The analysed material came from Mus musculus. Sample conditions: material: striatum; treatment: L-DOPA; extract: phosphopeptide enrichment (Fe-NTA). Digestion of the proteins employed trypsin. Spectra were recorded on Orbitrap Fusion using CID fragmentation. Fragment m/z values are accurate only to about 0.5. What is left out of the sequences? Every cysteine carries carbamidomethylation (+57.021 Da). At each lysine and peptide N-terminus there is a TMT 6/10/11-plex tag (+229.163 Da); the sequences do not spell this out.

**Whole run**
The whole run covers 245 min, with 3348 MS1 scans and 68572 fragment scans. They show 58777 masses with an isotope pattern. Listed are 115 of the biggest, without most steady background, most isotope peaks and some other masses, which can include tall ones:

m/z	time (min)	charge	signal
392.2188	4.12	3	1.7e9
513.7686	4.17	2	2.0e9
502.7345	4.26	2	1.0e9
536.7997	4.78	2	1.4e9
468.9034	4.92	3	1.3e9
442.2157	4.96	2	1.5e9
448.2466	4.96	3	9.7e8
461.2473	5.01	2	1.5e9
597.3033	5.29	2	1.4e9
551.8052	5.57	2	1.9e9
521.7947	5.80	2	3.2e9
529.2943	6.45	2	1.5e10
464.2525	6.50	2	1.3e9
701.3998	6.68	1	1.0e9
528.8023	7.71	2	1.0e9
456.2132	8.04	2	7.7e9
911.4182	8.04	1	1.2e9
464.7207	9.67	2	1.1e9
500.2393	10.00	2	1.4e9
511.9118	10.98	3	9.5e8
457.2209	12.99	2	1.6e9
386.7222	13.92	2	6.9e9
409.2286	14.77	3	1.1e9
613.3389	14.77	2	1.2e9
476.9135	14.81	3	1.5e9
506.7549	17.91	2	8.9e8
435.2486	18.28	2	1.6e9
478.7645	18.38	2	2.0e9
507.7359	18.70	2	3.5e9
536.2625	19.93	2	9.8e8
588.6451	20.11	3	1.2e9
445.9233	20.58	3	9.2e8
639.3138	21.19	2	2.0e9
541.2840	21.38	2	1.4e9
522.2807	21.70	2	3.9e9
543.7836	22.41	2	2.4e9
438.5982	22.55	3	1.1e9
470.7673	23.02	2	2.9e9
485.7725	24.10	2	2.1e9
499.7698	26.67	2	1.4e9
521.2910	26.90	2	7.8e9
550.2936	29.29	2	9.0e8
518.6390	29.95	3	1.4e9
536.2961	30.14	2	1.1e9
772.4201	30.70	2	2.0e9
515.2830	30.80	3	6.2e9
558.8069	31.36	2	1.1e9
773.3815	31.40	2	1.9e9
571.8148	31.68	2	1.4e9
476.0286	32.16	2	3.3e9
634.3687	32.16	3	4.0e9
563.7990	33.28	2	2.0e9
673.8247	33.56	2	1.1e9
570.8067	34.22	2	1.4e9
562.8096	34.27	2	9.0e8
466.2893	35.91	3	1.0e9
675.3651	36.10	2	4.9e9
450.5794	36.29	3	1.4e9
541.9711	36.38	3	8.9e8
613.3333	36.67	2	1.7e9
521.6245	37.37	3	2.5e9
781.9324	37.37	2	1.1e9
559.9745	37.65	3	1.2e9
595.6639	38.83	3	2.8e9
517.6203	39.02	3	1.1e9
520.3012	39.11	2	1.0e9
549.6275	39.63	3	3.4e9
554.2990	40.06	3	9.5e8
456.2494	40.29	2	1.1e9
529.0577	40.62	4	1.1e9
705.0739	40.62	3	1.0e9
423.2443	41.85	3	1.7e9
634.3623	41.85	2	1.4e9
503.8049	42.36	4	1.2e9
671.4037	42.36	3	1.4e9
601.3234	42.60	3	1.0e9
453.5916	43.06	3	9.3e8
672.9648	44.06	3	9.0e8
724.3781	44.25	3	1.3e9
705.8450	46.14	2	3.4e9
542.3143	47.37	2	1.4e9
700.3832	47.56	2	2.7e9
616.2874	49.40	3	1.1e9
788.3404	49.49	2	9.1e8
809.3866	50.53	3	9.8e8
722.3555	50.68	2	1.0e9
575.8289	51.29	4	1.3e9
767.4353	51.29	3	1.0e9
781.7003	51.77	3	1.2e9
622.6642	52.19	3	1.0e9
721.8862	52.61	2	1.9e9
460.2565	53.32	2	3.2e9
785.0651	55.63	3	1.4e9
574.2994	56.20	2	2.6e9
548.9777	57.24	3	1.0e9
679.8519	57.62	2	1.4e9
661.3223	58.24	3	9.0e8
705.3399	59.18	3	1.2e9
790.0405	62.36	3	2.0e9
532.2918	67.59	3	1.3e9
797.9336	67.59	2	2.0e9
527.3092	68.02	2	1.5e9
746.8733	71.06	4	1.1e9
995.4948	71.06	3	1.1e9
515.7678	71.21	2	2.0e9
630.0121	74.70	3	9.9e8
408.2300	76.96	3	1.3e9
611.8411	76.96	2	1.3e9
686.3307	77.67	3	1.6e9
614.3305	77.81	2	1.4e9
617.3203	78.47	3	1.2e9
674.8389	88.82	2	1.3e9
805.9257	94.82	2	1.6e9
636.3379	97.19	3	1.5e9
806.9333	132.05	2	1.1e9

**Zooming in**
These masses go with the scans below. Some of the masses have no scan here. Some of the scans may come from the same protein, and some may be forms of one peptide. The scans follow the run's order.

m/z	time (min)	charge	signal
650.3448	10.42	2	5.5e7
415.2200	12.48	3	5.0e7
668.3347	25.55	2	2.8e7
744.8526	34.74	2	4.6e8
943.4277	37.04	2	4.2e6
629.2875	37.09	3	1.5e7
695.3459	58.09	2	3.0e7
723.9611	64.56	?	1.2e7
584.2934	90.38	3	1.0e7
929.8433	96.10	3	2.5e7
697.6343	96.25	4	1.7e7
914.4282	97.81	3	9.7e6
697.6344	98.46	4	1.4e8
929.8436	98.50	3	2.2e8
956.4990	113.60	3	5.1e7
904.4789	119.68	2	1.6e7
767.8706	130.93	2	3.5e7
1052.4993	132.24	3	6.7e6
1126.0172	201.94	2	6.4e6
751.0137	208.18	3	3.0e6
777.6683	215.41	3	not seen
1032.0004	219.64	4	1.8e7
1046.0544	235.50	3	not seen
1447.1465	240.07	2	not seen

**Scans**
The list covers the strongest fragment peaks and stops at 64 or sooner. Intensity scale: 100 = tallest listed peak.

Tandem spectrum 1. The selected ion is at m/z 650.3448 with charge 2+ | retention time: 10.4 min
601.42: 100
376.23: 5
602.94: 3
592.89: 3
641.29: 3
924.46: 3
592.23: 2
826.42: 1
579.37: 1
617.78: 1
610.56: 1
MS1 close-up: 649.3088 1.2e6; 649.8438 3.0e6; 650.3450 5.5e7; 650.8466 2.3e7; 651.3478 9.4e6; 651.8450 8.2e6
Peptide candidates:
1. RGQS[Phospho]ADK [low]
From: Microtubule-associated serine/threonine-protein kinase 3 (Mast3, Q3U214), if the peptide is right
Identified fragments: 601.42 (precursor-H3PO4++) | 376.23 (y1+) | 641.29 (precursor-H2O++) | 924.46 (b6+) | 826.42 (b6-H3PO4+)

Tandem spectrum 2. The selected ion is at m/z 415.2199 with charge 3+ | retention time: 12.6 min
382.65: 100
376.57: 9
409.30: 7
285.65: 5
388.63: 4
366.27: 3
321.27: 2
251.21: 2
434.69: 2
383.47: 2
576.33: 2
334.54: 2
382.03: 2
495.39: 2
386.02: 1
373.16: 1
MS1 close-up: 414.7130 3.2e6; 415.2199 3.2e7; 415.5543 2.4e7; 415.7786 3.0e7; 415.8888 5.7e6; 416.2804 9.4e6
Peptide candidates: no confident match

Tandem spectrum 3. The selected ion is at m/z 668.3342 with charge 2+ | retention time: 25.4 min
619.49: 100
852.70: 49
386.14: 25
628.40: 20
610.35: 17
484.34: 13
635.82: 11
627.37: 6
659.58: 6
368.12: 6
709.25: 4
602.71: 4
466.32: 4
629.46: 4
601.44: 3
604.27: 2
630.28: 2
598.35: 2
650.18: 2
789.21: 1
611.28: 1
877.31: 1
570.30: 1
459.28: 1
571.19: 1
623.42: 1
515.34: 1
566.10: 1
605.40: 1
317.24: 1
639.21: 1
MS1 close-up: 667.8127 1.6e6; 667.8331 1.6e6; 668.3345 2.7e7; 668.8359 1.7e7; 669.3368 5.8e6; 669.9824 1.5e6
Peptide candidates:
1. SS[Phospho]PQPAAAAAR [medium]
2. S[Phospho]SPQPAAAAAR [very low]
From: RIKEN cDNA B630019K06 gene (B630019K06Rik, Q7TNS5)
Identified fragments, assuming the first: 619.49 (precursor-H3PO4++) | 852.70 (y9+) | 386.14 (b2-H3PO4+) | 610.35 (y7-NH3+) | 484.34 (b2+) | 627.37 (y7+) | 659.58 (precursor-H2O++) | 709.25 (b4+) | 466.32 (b2-H2O+) | 611.28 (b4-H3PO4+)

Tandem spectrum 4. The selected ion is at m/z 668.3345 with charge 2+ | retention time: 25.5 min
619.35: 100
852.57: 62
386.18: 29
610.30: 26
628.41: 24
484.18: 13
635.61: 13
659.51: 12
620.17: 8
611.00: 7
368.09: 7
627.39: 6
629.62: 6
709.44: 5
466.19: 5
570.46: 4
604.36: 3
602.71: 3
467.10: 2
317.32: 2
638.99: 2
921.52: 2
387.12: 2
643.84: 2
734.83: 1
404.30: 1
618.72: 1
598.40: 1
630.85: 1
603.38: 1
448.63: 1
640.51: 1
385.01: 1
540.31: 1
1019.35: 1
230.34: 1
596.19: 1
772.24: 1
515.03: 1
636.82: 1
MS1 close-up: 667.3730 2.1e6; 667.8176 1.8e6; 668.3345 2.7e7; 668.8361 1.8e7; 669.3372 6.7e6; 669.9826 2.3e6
Peptide candidates:
1. SS[Phospho]PQPAAAAAR [low]
2. S[Phospho]SPQPAAAAAR [low]
From: RIKEN cDNA B630019K06 gene (B630019K06Rik, Q7TNS5)
Identified fragments, assuming the first: 619.35 (precursor-H3PO4++) | 852.57 (y9+) | 386.18 (b2-H3PO4+) | 610.30 (y7-NH3+) | 484.18 (b2+) | 659.51 (precursor-H2O++) | 627.39 (y7+) | 709.44 (b4+) | 466.19 (b2-H2O+) | 387.12 (b2-H3PO4+ isotope)

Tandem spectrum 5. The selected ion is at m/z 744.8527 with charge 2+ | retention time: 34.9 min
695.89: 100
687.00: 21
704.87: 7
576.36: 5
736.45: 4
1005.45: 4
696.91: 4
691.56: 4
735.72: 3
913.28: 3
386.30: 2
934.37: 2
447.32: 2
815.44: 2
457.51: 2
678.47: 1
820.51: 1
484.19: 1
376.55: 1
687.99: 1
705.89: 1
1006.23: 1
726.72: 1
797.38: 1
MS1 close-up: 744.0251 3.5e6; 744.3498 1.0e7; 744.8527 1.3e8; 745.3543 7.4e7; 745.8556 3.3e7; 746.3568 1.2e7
Peptide candidates:
1. S[Phospho]SANEDEAK [low]
2. SS[Phospho]ANEDEAK [low]
From: Synapsin-2 (Syn2, Q64332)
Identified fragments, assuming the first: 695.89 (precursor-H3PO4++) | 576.36 (y3+) | 1005.45 (y7+) | 691.56 (y4+) | 735.72 (precursor-H2O++) | 913.28 (b6+) | 386.30 (b2-H3PO4+) | 447.32 (y2+) | 815.44 (b6-H3PO4+)

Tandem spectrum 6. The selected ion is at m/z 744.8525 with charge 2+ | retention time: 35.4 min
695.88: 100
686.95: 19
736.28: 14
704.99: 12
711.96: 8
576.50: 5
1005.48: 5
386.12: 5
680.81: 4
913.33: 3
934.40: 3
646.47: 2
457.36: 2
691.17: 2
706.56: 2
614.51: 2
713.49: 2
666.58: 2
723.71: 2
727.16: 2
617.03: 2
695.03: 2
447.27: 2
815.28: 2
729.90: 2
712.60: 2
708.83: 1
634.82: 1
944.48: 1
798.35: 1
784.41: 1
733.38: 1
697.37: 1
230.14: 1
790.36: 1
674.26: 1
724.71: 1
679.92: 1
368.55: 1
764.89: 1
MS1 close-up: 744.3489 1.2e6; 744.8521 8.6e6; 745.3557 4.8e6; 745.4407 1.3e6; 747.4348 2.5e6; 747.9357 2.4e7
Peptide candidates:
1. S[Phospho]SANEDEAK [low]
2. SS[Phospho]ANEDEAK [low]
From: Synapsin-2 (Syn2, Q64332)
Identified fragments, assuming the first: 695.88 (precursor-H3PO4++) | 576.50 (y3+) | 1005.48 (y7+) | 386.12 (b2-H3PO4+) | 913.33 (b6+) | 934.40 (y6+) | 457.36 (b3-H3PO4+) | 815.28 (b6-H3PO4+) | 944.48 (b7-H3PO4+)

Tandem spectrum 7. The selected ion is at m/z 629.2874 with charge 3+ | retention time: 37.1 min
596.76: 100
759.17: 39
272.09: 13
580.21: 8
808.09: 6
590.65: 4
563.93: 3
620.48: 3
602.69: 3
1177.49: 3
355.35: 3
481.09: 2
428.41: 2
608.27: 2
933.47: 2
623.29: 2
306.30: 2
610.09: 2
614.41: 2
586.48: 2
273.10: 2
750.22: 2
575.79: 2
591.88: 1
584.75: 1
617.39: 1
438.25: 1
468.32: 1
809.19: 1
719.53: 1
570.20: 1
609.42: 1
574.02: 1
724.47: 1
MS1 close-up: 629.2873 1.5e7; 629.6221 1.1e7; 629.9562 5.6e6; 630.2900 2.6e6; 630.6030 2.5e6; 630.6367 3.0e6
Peptide candidates:
1. SSESVVDEDGGRS[Phospho]PR [fairly high]
From: Microtubule-associated serine/threonine-protein kinase 3 (Mast3, Q3U214)
Identified fragments: 596.76 (precursor-H3PO4+++) | 759.17 (b13-H3PO4++) | 272.09 (y2+) | 580.21 (b9-H2O++) | 620.48 (b4+) | 1177.49 (b9+) | 355.35 (y6++) | 428.41 (y8-H3PO4++) | 933.47 (b7+) | 623.29 (precursor-H2O+++)

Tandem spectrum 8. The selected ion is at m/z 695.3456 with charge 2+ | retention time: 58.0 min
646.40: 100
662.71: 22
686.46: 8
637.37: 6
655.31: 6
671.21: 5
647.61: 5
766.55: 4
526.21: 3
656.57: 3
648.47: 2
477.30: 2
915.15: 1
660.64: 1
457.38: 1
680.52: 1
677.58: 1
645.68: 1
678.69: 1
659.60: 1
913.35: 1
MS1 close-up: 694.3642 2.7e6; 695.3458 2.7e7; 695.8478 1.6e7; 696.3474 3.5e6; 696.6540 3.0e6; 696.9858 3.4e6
Peptide candidates:
1. LNS[Phospho]CETK [low]
From: Calmodulin-regulated spectrin-associated protein 1 (Camsap1, A2AHC3), if the peptide is right
Identified fragments: 646.40 (precursor-H3PO4++) | 766.55 (y4+) | 526.21 (b3-H3PO4+)

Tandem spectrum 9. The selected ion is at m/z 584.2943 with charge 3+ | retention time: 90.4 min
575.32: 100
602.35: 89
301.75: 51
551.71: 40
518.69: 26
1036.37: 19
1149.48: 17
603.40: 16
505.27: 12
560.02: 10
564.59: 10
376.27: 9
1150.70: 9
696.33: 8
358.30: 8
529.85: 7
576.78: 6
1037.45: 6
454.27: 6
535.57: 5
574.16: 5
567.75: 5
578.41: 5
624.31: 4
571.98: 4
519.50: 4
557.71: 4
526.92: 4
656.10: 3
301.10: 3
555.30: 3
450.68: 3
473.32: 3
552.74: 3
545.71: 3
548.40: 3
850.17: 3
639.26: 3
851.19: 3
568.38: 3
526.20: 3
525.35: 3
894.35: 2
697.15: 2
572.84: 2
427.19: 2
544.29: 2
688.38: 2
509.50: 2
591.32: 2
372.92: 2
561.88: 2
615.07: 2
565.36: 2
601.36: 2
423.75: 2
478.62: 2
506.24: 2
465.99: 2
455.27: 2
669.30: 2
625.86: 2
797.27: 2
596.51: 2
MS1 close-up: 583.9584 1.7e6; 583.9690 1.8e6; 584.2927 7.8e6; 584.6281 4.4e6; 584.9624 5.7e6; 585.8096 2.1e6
Peptide candidates:
1. SPS[Phospho]DPGGELPEK [low]
2. S[Phospho]PSDPGGELPEK [low]
From: Calmodulin-regulated spectrin-associated protein 1 (Camsap1, A2AHC3)
Identified fragments, assuming the first: 575.32 (b9++) | 602.35 (y3+) | 301.75 (y3++) | 551.71 (precursor-H3PO4+++) | 518.69 (b8++) | 1036.37 (b8+) | 1149.48 (b9+) | 603.40 (y3+ isotope) | 505.27 (y2+) | 376.27 (y1+) | 696.33 (b4+) | 358.30 (y4++ or y1-H2O+) | 1037.45 (b8+ isotope) | 454.27 (b7++) | 639.26 (b11-H3PO4++) | 526.20 (b9-H3PO4++) | 697.15 (b4+ isotope) | 688.38 (b11++) | 506.24 (y2+ isotope)

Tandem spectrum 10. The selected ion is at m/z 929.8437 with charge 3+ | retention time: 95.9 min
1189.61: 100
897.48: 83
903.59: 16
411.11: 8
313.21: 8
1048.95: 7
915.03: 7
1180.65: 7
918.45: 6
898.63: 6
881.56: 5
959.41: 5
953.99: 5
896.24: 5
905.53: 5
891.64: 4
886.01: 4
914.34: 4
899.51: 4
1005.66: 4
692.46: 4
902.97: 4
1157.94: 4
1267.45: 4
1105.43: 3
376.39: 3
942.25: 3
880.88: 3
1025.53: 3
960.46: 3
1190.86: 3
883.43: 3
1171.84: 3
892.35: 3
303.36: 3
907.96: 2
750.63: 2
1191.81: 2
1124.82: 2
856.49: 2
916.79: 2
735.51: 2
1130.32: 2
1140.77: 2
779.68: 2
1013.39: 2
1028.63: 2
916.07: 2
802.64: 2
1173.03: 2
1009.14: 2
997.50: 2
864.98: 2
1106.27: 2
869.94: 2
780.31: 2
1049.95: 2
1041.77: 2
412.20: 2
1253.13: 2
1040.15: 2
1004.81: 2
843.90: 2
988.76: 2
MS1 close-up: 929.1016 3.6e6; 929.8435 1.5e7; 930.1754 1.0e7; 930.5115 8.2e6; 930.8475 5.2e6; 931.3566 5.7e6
Peptide candidates:
1. T[Phospho]PALSPQRPLTTQQPQSGTLK [fairly high]
From: Synapsin-2 (Syn2, Q64332)
Identified fragments: 1189.61 (y20++) | 897.48 (precursor-H3PO4+++) | 411.11 (b1+) | 959.41 (y7+) | 692.46 (b4+) | 376.39 (y1+) | 960.46 (y7+ isotope) | 1140.77 (y19++) | 412.20 (b1+ isotope)

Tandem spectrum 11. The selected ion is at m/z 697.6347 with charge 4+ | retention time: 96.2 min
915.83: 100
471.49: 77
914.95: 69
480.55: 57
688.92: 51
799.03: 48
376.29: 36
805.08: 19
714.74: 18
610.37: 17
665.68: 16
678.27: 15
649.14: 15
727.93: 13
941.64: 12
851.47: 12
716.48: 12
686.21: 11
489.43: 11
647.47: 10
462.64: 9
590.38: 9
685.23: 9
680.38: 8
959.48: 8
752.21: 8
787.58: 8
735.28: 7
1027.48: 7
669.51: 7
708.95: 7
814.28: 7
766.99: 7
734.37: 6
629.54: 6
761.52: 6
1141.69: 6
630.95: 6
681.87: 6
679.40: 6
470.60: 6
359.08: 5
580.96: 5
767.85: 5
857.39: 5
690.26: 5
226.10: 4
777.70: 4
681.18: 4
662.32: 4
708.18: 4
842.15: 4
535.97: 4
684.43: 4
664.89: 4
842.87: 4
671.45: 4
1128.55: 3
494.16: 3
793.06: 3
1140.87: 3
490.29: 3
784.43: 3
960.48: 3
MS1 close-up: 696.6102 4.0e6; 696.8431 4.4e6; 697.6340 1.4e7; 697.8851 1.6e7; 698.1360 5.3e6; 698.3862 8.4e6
Peptide candidates:
1. TPALS[Phospho]PQRPLTTQQPQSGTLK [low]
2. T[Phospho]PALSPQRPLTTQQPQSGTLK [very low]
From: Synapsin-2 (Syn2, Q64332)
Identified fragments, assuming the first: 471.49 (y2-H2O+ or a3+) | 914.95 (b14++) | 480.55 (y7++) | 376.29 (y1+) | 941.64 (y7-H2O+) | 716.48 (y5-H2O+) | 686.21 (b10++) | 489.43 (y2+) | 647.47 (y4+) | 590.38 (y3+) | 959.48 (y7+) | 1027.48 (b16++) | 490.29 (y2+ isotope) | 960.48 (y7+ isotope)

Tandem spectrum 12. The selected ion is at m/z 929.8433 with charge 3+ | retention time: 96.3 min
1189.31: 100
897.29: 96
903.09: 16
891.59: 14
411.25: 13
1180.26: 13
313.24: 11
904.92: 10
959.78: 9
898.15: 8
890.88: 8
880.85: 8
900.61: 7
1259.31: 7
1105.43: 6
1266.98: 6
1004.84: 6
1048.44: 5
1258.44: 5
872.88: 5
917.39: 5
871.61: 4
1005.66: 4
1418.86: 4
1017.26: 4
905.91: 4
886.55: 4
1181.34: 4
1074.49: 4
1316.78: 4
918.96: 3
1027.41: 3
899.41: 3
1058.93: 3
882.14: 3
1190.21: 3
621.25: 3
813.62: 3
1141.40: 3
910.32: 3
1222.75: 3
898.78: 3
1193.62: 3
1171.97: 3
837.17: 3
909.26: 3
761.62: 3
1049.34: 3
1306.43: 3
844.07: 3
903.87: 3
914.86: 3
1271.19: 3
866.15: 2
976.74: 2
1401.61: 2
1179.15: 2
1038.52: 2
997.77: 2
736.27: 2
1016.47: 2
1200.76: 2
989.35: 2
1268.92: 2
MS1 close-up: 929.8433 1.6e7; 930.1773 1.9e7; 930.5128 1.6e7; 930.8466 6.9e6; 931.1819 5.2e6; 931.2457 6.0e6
Same precursor as scan 10 and at about the same time. Recurring here: scan 10's b1+, y7+ and y20++.
Peptide candidates:
1. T[Phospho]PALSPQRPLTTQQPQSGTLK [medium]
From: Synapsin-2 (Syn2, Q64332), if the peptide is right
Identified fragments: 1189.31 (y20++) | 897.29 (precursor-H3PO4+++) | 411.25 (b1+) | 1180.26 (y20-H2O++) | 959.78 (y7+) | 1105.43 (y18++) | 1004.84 (b7+) | 1005.66 (b7+ isotope) | 1316.78 (y10+) | 914.86 (b15-H3PO4++) | 866.15 (b14-H3PO4++)

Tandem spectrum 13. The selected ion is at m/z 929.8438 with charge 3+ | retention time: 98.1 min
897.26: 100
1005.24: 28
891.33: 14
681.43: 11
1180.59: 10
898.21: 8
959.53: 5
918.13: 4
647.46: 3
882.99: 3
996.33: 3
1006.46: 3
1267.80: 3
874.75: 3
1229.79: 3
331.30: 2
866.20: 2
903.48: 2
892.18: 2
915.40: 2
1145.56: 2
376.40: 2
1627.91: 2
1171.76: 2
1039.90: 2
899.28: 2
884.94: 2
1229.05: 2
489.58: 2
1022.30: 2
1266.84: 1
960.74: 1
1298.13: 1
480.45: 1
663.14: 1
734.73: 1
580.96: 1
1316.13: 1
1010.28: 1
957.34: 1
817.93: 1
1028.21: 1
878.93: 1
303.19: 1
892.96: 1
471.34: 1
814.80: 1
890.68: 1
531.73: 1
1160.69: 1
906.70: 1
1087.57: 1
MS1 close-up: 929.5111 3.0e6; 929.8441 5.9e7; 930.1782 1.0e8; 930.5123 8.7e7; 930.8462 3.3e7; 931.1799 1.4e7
Peptide candidates:
1. TPALS[Phospho]PQRPLTTQQPQSGTLK [high]
From: Synapsin-2 (Syn2, Q64332)
Identified fragments: 897.26 (precursor-H3PO4+++) | 1005.24 (y16++) | 681.43 (b5-H3PO4+) | 1180.59 (y19++) | 959.53 (y7+) | 647.46 (y4+) | 996.33 (y16-H2O++) | 331.30 (b1+) | 866.20 (b14-H3PO4++) | 915.40 (b14++)

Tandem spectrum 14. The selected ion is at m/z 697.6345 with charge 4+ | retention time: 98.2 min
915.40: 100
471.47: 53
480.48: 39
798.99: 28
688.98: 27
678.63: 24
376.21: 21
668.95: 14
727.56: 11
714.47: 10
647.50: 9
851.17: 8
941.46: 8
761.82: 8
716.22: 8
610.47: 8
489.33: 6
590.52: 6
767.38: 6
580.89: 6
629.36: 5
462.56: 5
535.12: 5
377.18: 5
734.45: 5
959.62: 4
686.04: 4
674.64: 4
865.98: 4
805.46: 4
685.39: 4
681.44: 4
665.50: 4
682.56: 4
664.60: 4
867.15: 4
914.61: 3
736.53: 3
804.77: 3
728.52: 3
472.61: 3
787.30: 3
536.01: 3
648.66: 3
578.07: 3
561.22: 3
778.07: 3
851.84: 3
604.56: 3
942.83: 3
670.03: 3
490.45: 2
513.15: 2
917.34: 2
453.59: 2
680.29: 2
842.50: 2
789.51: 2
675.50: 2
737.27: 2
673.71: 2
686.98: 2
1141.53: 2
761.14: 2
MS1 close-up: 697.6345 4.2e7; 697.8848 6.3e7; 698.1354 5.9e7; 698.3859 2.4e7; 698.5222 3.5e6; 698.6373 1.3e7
Same neutral mass as scan 13, at another charge and at about the same time. Shared peaks include that scan's b14++, y4+ and y7+.
Peptide candidates:
1. TPALS[Phospho]PQRPLTTQQPQSGTLK [low]
2. T[Phospho]PALSPQRPLTTQQPQSGTLK [very low]
From: Synapsin-2 (Syn2, Q64332)
Identified fragments, assuming the first: 915.40 (b14++) | 471.47 (a3+ or y2-H2O+) | 480.48 (y7++) | 376.21 (y1+) | 727.56 (b11-H2O++) | 647.50 (y4+) | 851.17 (b13++) | 941.46 (y7-H2O+) | 489.33 (y2+) | 590.52 (y3+) | 377.18 (y1+ isotope) | 734.45 (y5+) | 959.62 (y7+) | 686.04 (b10++) | 865.98 (b14-H3PO4++) | 681.44 (b5-H3PO4+) | 914.61 (b15-H3PO4++) | 736.53 (b11++) | 648.66 (y4+ isotope) | 490.45 (y2+ isotope)

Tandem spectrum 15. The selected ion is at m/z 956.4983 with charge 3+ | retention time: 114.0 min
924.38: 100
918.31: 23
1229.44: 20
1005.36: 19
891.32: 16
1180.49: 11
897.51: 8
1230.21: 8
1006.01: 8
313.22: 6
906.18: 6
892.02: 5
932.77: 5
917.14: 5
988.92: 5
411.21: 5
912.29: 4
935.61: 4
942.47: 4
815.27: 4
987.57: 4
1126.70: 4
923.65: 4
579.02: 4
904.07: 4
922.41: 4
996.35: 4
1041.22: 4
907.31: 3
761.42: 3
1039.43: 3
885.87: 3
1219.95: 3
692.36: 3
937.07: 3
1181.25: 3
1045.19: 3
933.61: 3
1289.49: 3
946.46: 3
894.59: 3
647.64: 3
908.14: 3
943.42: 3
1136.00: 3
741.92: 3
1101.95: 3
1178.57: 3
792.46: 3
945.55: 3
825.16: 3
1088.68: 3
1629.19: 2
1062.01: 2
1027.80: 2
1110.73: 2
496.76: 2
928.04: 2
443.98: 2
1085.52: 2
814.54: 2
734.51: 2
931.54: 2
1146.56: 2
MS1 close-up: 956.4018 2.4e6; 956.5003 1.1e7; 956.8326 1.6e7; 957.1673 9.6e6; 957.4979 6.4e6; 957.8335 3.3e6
Compared with scan 10, this peptide measures about 79.96 Da heavier. Recurring here: that scan's b1+ and b4+. Shifted by that mass, divided by the ion's charge: that scan's y20++ to 1229.44.
Peptide candidates:
1. T[Phospho]PALS[Phospho]PQRPLTTQQPQSGTLK [fairly high]
2. T[Phospho]PALSPQRPLTTQQPQS[Phospho]GTLK [very low]
From: Synapsin-2 (Syn2, Q64332)
Identified fragments, assuming the first: 1229.44 (y20++) | 1005.36 (y16++) | 891.32 (b13++) | 1180.49 (y19++ or y20-H3PO4++) | 906.18 (b14-H3PO4++) | 411.21 (b1+) | 761.42 (b5-H3PO4+) | 692.36 (b4+) | 1088.68 (y17++) | 1062.01 (b17-H3PO4++) | 814.54 (y13++) | 734.51 (y5+)

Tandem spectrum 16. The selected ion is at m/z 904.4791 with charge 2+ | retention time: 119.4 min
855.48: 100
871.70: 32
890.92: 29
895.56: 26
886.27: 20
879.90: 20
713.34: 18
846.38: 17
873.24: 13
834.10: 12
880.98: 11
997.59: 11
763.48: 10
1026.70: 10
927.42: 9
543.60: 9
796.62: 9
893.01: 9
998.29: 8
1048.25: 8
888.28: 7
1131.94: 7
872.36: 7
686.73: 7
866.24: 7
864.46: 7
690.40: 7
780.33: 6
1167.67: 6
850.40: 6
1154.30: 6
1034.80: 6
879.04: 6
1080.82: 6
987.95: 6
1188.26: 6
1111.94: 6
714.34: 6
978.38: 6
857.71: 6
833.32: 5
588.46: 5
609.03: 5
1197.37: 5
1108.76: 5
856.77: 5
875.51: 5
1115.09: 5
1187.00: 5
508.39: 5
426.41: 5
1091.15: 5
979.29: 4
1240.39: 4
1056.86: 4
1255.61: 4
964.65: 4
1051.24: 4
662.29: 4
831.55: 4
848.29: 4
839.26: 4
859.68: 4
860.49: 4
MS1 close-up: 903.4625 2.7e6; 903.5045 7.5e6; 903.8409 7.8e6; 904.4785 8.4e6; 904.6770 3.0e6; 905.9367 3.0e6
Peptide candidates:
1. LLSTS[Phospho]PALQGTPASR [medium]
2. LLST[Phospho]SPALQGTPASR [very low]
From: Neurochondrin (Ncdn, Q9Z0E0), if the peptide is right
Identified fragments, assuming the first: 855.48 (precursor-H3PO4++) | 895.56 (precursor-H2O++) | 713.34 (b5-H3PO4+) | 997.59 (y10+) | 543.60 (b3+) | 1167.67 (y12-H3PO4+) | 714.34 (b5-H3PO4+ isotope) | 588.46 (y6+)

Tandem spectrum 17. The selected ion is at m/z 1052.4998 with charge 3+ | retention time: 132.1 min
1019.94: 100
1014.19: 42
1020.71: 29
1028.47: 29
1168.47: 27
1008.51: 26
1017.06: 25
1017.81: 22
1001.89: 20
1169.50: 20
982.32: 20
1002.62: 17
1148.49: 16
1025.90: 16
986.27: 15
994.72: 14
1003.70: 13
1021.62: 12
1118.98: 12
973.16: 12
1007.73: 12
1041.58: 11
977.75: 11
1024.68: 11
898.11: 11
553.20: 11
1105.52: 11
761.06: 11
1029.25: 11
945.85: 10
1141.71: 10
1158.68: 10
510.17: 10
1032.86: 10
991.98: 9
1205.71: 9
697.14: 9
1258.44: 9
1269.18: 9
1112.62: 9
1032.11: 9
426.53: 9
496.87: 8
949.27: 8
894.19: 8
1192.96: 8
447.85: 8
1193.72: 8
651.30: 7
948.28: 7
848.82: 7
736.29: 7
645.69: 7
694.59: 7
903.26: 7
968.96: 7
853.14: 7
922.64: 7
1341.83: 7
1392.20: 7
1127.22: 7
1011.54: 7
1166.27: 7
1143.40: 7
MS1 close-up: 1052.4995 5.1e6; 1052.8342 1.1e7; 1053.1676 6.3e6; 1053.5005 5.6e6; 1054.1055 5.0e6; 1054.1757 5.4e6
Peptide candidates:
1. RWSLASLPSSGYGTNT[Phospho]PSSTVSSSSSSR [very low]
2. RWS[Phospho]LASLPSSGYGTNTPSSTVSSSSSSR [very low]
3. RWSLAS[Phospho]LPSSGYGTNTPSSTVSSSSSSR [very low]
From: Microtubule-associated serine/threonine-protein kinase 3 (Mast3, Q3U214), if the peptide is right
Identified fragments, assuming the first: 1019.94 (precursor-H3PO4+++) | 1168.47 (y12+) | 1008.51 (y20++) | 1169.50 (y12+ isotope) | 994.72 (b16++) | 697.14 (y7+) | 1143.40 (y24-H3PO4++)

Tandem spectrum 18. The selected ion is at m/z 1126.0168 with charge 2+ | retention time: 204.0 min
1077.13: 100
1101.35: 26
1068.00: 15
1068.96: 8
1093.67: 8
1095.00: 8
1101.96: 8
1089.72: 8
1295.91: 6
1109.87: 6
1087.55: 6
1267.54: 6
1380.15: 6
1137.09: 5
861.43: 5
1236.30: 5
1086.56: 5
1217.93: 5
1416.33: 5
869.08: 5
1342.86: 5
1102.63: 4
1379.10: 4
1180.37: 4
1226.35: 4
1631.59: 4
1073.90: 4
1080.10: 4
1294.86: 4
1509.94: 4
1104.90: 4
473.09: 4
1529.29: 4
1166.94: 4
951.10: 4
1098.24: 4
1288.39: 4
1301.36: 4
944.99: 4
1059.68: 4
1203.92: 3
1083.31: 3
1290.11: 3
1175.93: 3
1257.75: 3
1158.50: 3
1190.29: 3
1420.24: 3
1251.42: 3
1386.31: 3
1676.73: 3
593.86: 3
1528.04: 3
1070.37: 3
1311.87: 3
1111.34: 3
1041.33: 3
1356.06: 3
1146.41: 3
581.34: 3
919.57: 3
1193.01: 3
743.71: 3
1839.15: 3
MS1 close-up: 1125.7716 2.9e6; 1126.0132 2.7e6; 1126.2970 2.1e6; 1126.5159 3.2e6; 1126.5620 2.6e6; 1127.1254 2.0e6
Peptide candidates:
1. S[Phospho]QSLTNAFSFSESSFFR [very low]
2. SQS[Phospho]LTNAFSFSESSFFR [very low]
3. SQSLT[Phospho]NAFSFSESSFFR [very low]
From: Synapsin-2 (Syn2, Q64332), if the peptide is right
Identified fragments, assuming the first: 1077.13 (precursor-H3PO4++) | 1093.67 (y9+) | 1294.86 (b10-H3PO4+) | 1158.50 (b8+)

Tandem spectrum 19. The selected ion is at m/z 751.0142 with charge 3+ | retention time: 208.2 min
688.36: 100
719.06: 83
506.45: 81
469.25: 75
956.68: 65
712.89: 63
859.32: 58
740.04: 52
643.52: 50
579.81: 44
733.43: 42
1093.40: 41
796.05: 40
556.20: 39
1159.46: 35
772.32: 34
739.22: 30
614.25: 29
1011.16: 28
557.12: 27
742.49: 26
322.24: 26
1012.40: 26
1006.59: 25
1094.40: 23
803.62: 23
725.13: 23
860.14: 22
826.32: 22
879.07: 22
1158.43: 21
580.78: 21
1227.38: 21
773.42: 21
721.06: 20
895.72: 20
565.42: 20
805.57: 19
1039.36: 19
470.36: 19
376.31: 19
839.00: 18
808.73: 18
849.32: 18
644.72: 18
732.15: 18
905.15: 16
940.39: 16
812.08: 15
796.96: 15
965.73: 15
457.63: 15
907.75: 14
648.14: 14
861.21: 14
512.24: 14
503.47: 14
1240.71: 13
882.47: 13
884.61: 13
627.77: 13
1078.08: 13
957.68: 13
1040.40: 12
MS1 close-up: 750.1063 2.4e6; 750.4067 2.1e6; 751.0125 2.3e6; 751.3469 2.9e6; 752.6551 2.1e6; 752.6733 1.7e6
Peptide candidates:
1. SQS[Phospho]LTNAFSFSESSFFR [medium]
2. S[Phospho]QSLTNAFSFSESSFFR [very low]
3. SQSLT[Phospho]NAFSFSESSFFR [very low]
From: Synapsin-2 (Syn2, Q64332)
Identified fragments, assuming the first: 469.25 (y3+) | 956.68 (b15-H2O++) | 859.32 (y7+) | 740.04 (b11++) | 643.52 (y5+) | 579.81 (b8++) | 1093.40 (y9+) | 796.05 (b12-H2O++) | 556.20 (y4+) | 772.32 (y6+) | 614.25 (b9-H2O++) | 322.24 (y2+) | 1006.59 (y8+) | 1094.40 (y9+ isotope) | 725.13 (b4+) | 860.14 (y7+ isotope) | 826.32 (b5+) | 1158.43 (b8+) | 773.42 (y6+ isotope) | 470.36 (y3+ isotope) | 940.39 (b6+) | 965.73 (b15++) | 1240.71 (y10+)

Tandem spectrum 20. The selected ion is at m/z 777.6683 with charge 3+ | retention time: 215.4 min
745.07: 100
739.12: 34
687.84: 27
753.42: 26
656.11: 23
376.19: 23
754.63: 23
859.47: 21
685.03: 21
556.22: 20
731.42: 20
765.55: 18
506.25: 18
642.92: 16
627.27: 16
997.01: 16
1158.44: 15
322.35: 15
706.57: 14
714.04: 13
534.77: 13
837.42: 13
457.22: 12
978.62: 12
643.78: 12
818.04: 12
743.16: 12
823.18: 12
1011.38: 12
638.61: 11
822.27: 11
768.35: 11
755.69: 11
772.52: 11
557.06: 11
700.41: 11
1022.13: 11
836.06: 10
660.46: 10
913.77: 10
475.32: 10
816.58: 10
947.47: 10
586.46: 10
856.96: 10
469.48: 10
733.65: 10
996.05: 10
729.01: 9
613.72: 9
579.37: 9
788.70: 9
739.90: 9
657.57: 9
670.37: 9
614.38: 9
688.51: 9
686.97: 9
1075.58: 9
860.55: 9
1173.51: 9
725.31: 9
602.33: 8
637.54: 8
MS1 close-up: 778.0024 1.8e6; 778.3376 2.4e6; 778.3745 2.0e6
Peptide candidates:
1. S[Phospho]QSLTNAFS[Phospho]FSESSFFR [low]
2. SQS[Phospho]LTNAFS[Phospho]FSESSFFR [very low]
3. SQSLT[Phospho]NAFS[Phospho]FSESSFFR [very low]
From: Synapsin-2 (Syn2, Q64332)
Identified fragments, assuming the first: 745.07 (precursor-H3PO4+++) | 753.42 (y12++) | 859.47 (y7+) | 556.22 (y4+) | 731.42 (b11-H3PO4++) | 1158.44 (b8+) | 322.35 (y2+ or y5++) | 1011.38 (b7+) | 772.52 (y6+) | 614.38 (b9-H3PO4++) | 1173.51 (y9+) | 725.31 (b4+)

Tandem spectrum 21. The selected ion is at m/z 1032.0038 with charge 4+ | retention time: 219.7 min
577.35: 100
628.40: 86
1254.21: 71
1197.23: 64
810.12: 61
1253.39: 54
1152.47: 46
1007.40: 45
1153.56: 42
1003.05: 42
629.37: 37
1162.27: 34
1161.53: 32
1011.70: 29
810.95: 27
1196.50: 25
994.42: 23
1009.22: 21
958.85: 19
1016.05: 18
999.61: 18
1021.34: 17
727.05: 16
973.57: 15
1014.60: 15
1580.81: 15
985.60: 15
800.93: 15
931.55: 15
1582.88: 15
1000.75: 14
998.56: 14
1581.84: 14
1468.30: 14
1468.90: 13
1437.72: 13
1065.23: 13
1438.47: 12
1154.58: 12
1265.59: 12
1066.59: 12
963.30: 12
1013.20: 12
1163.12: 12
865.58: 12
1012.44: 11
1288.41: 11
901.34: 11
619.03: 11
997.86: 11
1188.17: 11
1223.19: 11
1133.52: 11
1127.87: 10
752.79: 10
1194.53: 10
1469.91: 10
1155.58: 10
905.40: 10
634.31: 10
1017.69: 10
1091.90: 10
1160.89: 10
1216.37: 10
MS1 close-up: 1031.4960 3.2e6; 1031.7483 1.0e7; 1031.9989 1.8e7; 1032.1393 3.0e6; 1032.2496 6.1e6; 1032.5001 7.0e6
Peptide candidates:
1. TLYEEAEEASDISQQVANLAISPTT[Phospho]PGPSWPGDALR selected as M+2 [low]
2. TLYEEAEEASDISQQVANLAIS[Phospho]PTTPGPSWPGDALR selected as M+2 [low]
3. TLYEEAEEASDISQQVANLAISPT[Phospho]TPGPSWPGDALR selected as M+2 [very low]
From: Neurochondrin (Ncdn, Q9Z0E0)
Identified fragments, assuming the first: 628.40 (y6+) | 810.12 (y15++) | 1253.39 (b21++) | 1152.47 (y11+) | 1007.40 (precursor-H3PO4++++) | 1153.56 (y11+ isotope) | 629.37 (y6+ isotope) | 1161.53 (b19++) | 1196.50 (b20++) | 958.85 (y18++) | 1580.81 (b12+) | 998.56 (y9+) | 1581.84 (b12+ isotope) | 1265.59 (b9+) | 865.58 (b5+) | 901.34 (y8+) | 1194.53 (b8+)

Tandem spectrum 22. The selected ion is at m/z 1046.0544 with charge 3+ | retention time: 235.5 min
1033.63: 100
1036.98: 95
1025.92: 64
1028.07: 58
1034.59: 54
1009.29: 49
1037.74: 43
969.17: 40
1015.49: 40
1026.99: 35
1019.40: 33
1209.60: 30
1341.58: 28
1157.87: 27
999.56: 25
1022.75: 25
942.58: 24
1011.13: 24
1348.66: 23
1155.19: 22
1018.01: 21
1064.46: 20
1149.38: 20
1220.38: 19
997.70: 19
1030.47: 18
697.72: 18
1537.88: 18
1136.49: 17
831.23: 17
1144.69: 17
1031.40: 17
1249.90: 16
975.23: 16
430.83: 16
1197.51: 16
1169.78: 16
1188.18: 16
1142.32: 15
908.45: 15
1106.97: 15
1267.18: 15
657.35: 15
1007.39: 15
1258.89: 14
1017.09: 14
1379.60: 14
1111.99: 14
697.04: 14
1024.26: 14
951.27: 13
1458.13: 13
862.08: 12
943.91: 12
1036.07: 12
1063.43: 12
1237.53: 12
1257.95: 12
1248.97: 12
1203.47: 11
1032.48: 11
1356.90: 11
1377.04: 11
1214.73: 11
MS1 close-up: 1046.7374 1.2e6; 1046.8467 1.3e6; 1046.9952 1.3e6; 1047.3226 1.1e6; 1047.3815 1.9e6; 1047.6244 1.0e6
Peptide candidates: unidentified

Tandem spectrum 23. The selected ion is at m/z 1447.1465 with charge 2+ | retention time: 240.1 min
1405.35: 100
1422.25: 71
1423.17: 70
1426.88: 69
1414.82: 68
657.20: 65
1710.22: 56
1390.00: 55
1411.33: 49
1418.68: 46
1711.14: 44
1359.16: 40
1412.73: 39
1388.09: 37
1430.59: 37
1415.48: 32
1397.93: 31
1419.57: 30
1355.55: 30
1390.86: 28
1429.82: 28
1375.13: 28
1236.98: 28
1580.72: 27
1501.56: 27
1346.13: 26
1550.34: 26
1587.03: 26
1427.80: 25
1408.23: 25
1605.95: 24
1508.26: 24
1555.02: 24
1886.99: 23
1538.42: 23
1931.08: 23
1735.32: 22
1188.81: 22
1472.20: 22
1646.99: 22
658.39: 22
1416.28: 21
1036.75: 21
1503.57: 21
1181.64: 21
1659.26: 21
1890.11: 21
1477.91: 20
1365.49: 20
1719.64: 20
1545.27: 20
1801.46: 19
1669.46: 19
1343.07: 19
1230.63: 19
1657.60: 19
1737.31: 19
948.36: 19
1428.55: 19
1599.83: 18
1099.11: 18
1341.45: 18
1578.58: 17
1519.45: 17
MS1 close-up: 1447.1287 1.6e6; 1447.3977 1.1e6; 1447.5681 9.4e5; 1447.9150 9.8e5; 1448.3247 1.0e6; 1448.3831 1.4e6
Peptide candidates: not identified

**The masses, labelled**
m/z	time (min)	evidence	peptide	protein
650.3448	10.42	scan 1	RGQS[Phospho]ADK (uncertain)	Mast3, if the peptide is right
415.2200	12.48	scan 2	not assigned	-
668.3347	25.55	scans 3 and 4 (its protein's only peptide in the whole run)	SS[Phospho]PQPAAAAAR (site uncertain)	RIKEN cDNA B630019K06 gene (Q7TNS5) (rests on one peptide)
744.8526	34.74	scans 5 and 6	S[Phospho]SANEDEAK (site uncertain)	Syn2
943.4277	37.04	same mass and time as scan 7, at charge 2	SSESVVDEDGGRS[Phospho]PR	Mast3
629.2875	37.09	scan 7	SSESVVDEDGGRS[Phospho]PR	Mast3
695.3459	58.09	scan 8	LNS[Phospho]CETK (only a guess)	Camsap1, if the peptide is right
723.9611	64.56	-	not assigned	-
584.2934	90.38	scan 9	SPS[Phospho]DPGGELPEK (site uncertain)	Camsap1
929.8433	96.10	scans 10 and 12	T[Phospho]PALSPQRPLTTQQPQSGTLK	Syn2
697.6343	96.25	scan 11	TPALS[Phospho]PQRPLTTQQPQSGTLK (site uncertain)	Syn2
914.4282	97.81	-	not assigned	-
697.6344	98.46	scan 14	TPALS[Phospho]PQRPLTTQQPQSGTLK (site uncertain)	Syn2
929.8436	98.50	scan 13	TPALS[Phospho]PQRPLTTQQPQSGTLK	Syn2
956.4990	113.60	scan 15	T[Phospho]PALS[Phospho]PQRPLTTQQPQSGTLK (site uncertain)	Syn2
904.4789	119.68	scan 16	LLSTS[Phospho]PALQGTPASR (uncertain)	Ncdn, if the peptide is right
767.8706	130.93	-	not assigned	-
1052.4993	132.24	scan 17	RWSLASLPSSGYGTNT[Phospho]PSSTVSSSSSSR (only a guess)	Mast3, if the peptide is right
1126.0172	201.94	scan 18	S[Phospho]QSLTNAFSFSESSFFR (only a guess)	Syn2, if the peptide is right
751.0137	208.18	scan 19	SQS[Phospho]LTNAFSFSESSFFR (site uncertain)	Syn2
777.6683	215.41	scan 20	S[Phospho]QSLTNAFS[Phospho]FSESSFFR (site uncertain)	Syn2
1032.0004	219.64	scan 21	TLYEEAEEASDISQQVANLAISPTT[Phospho]PGPSWPGDALR selected as M+2 (site uncertain)	Ncdn
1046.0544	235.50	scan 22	not assigned	-
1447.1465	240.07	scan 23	not assigned	-

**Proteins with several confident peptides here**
- Scans 5, 6, 10, 11, 13, 14, 15, 19 and 20: 3 peptides of Synapsin-2 (Syn2, Q64332). These scans cover residues 422-442 and 544-569 of its 586 residues. Scans 12 and 18 may belong here too.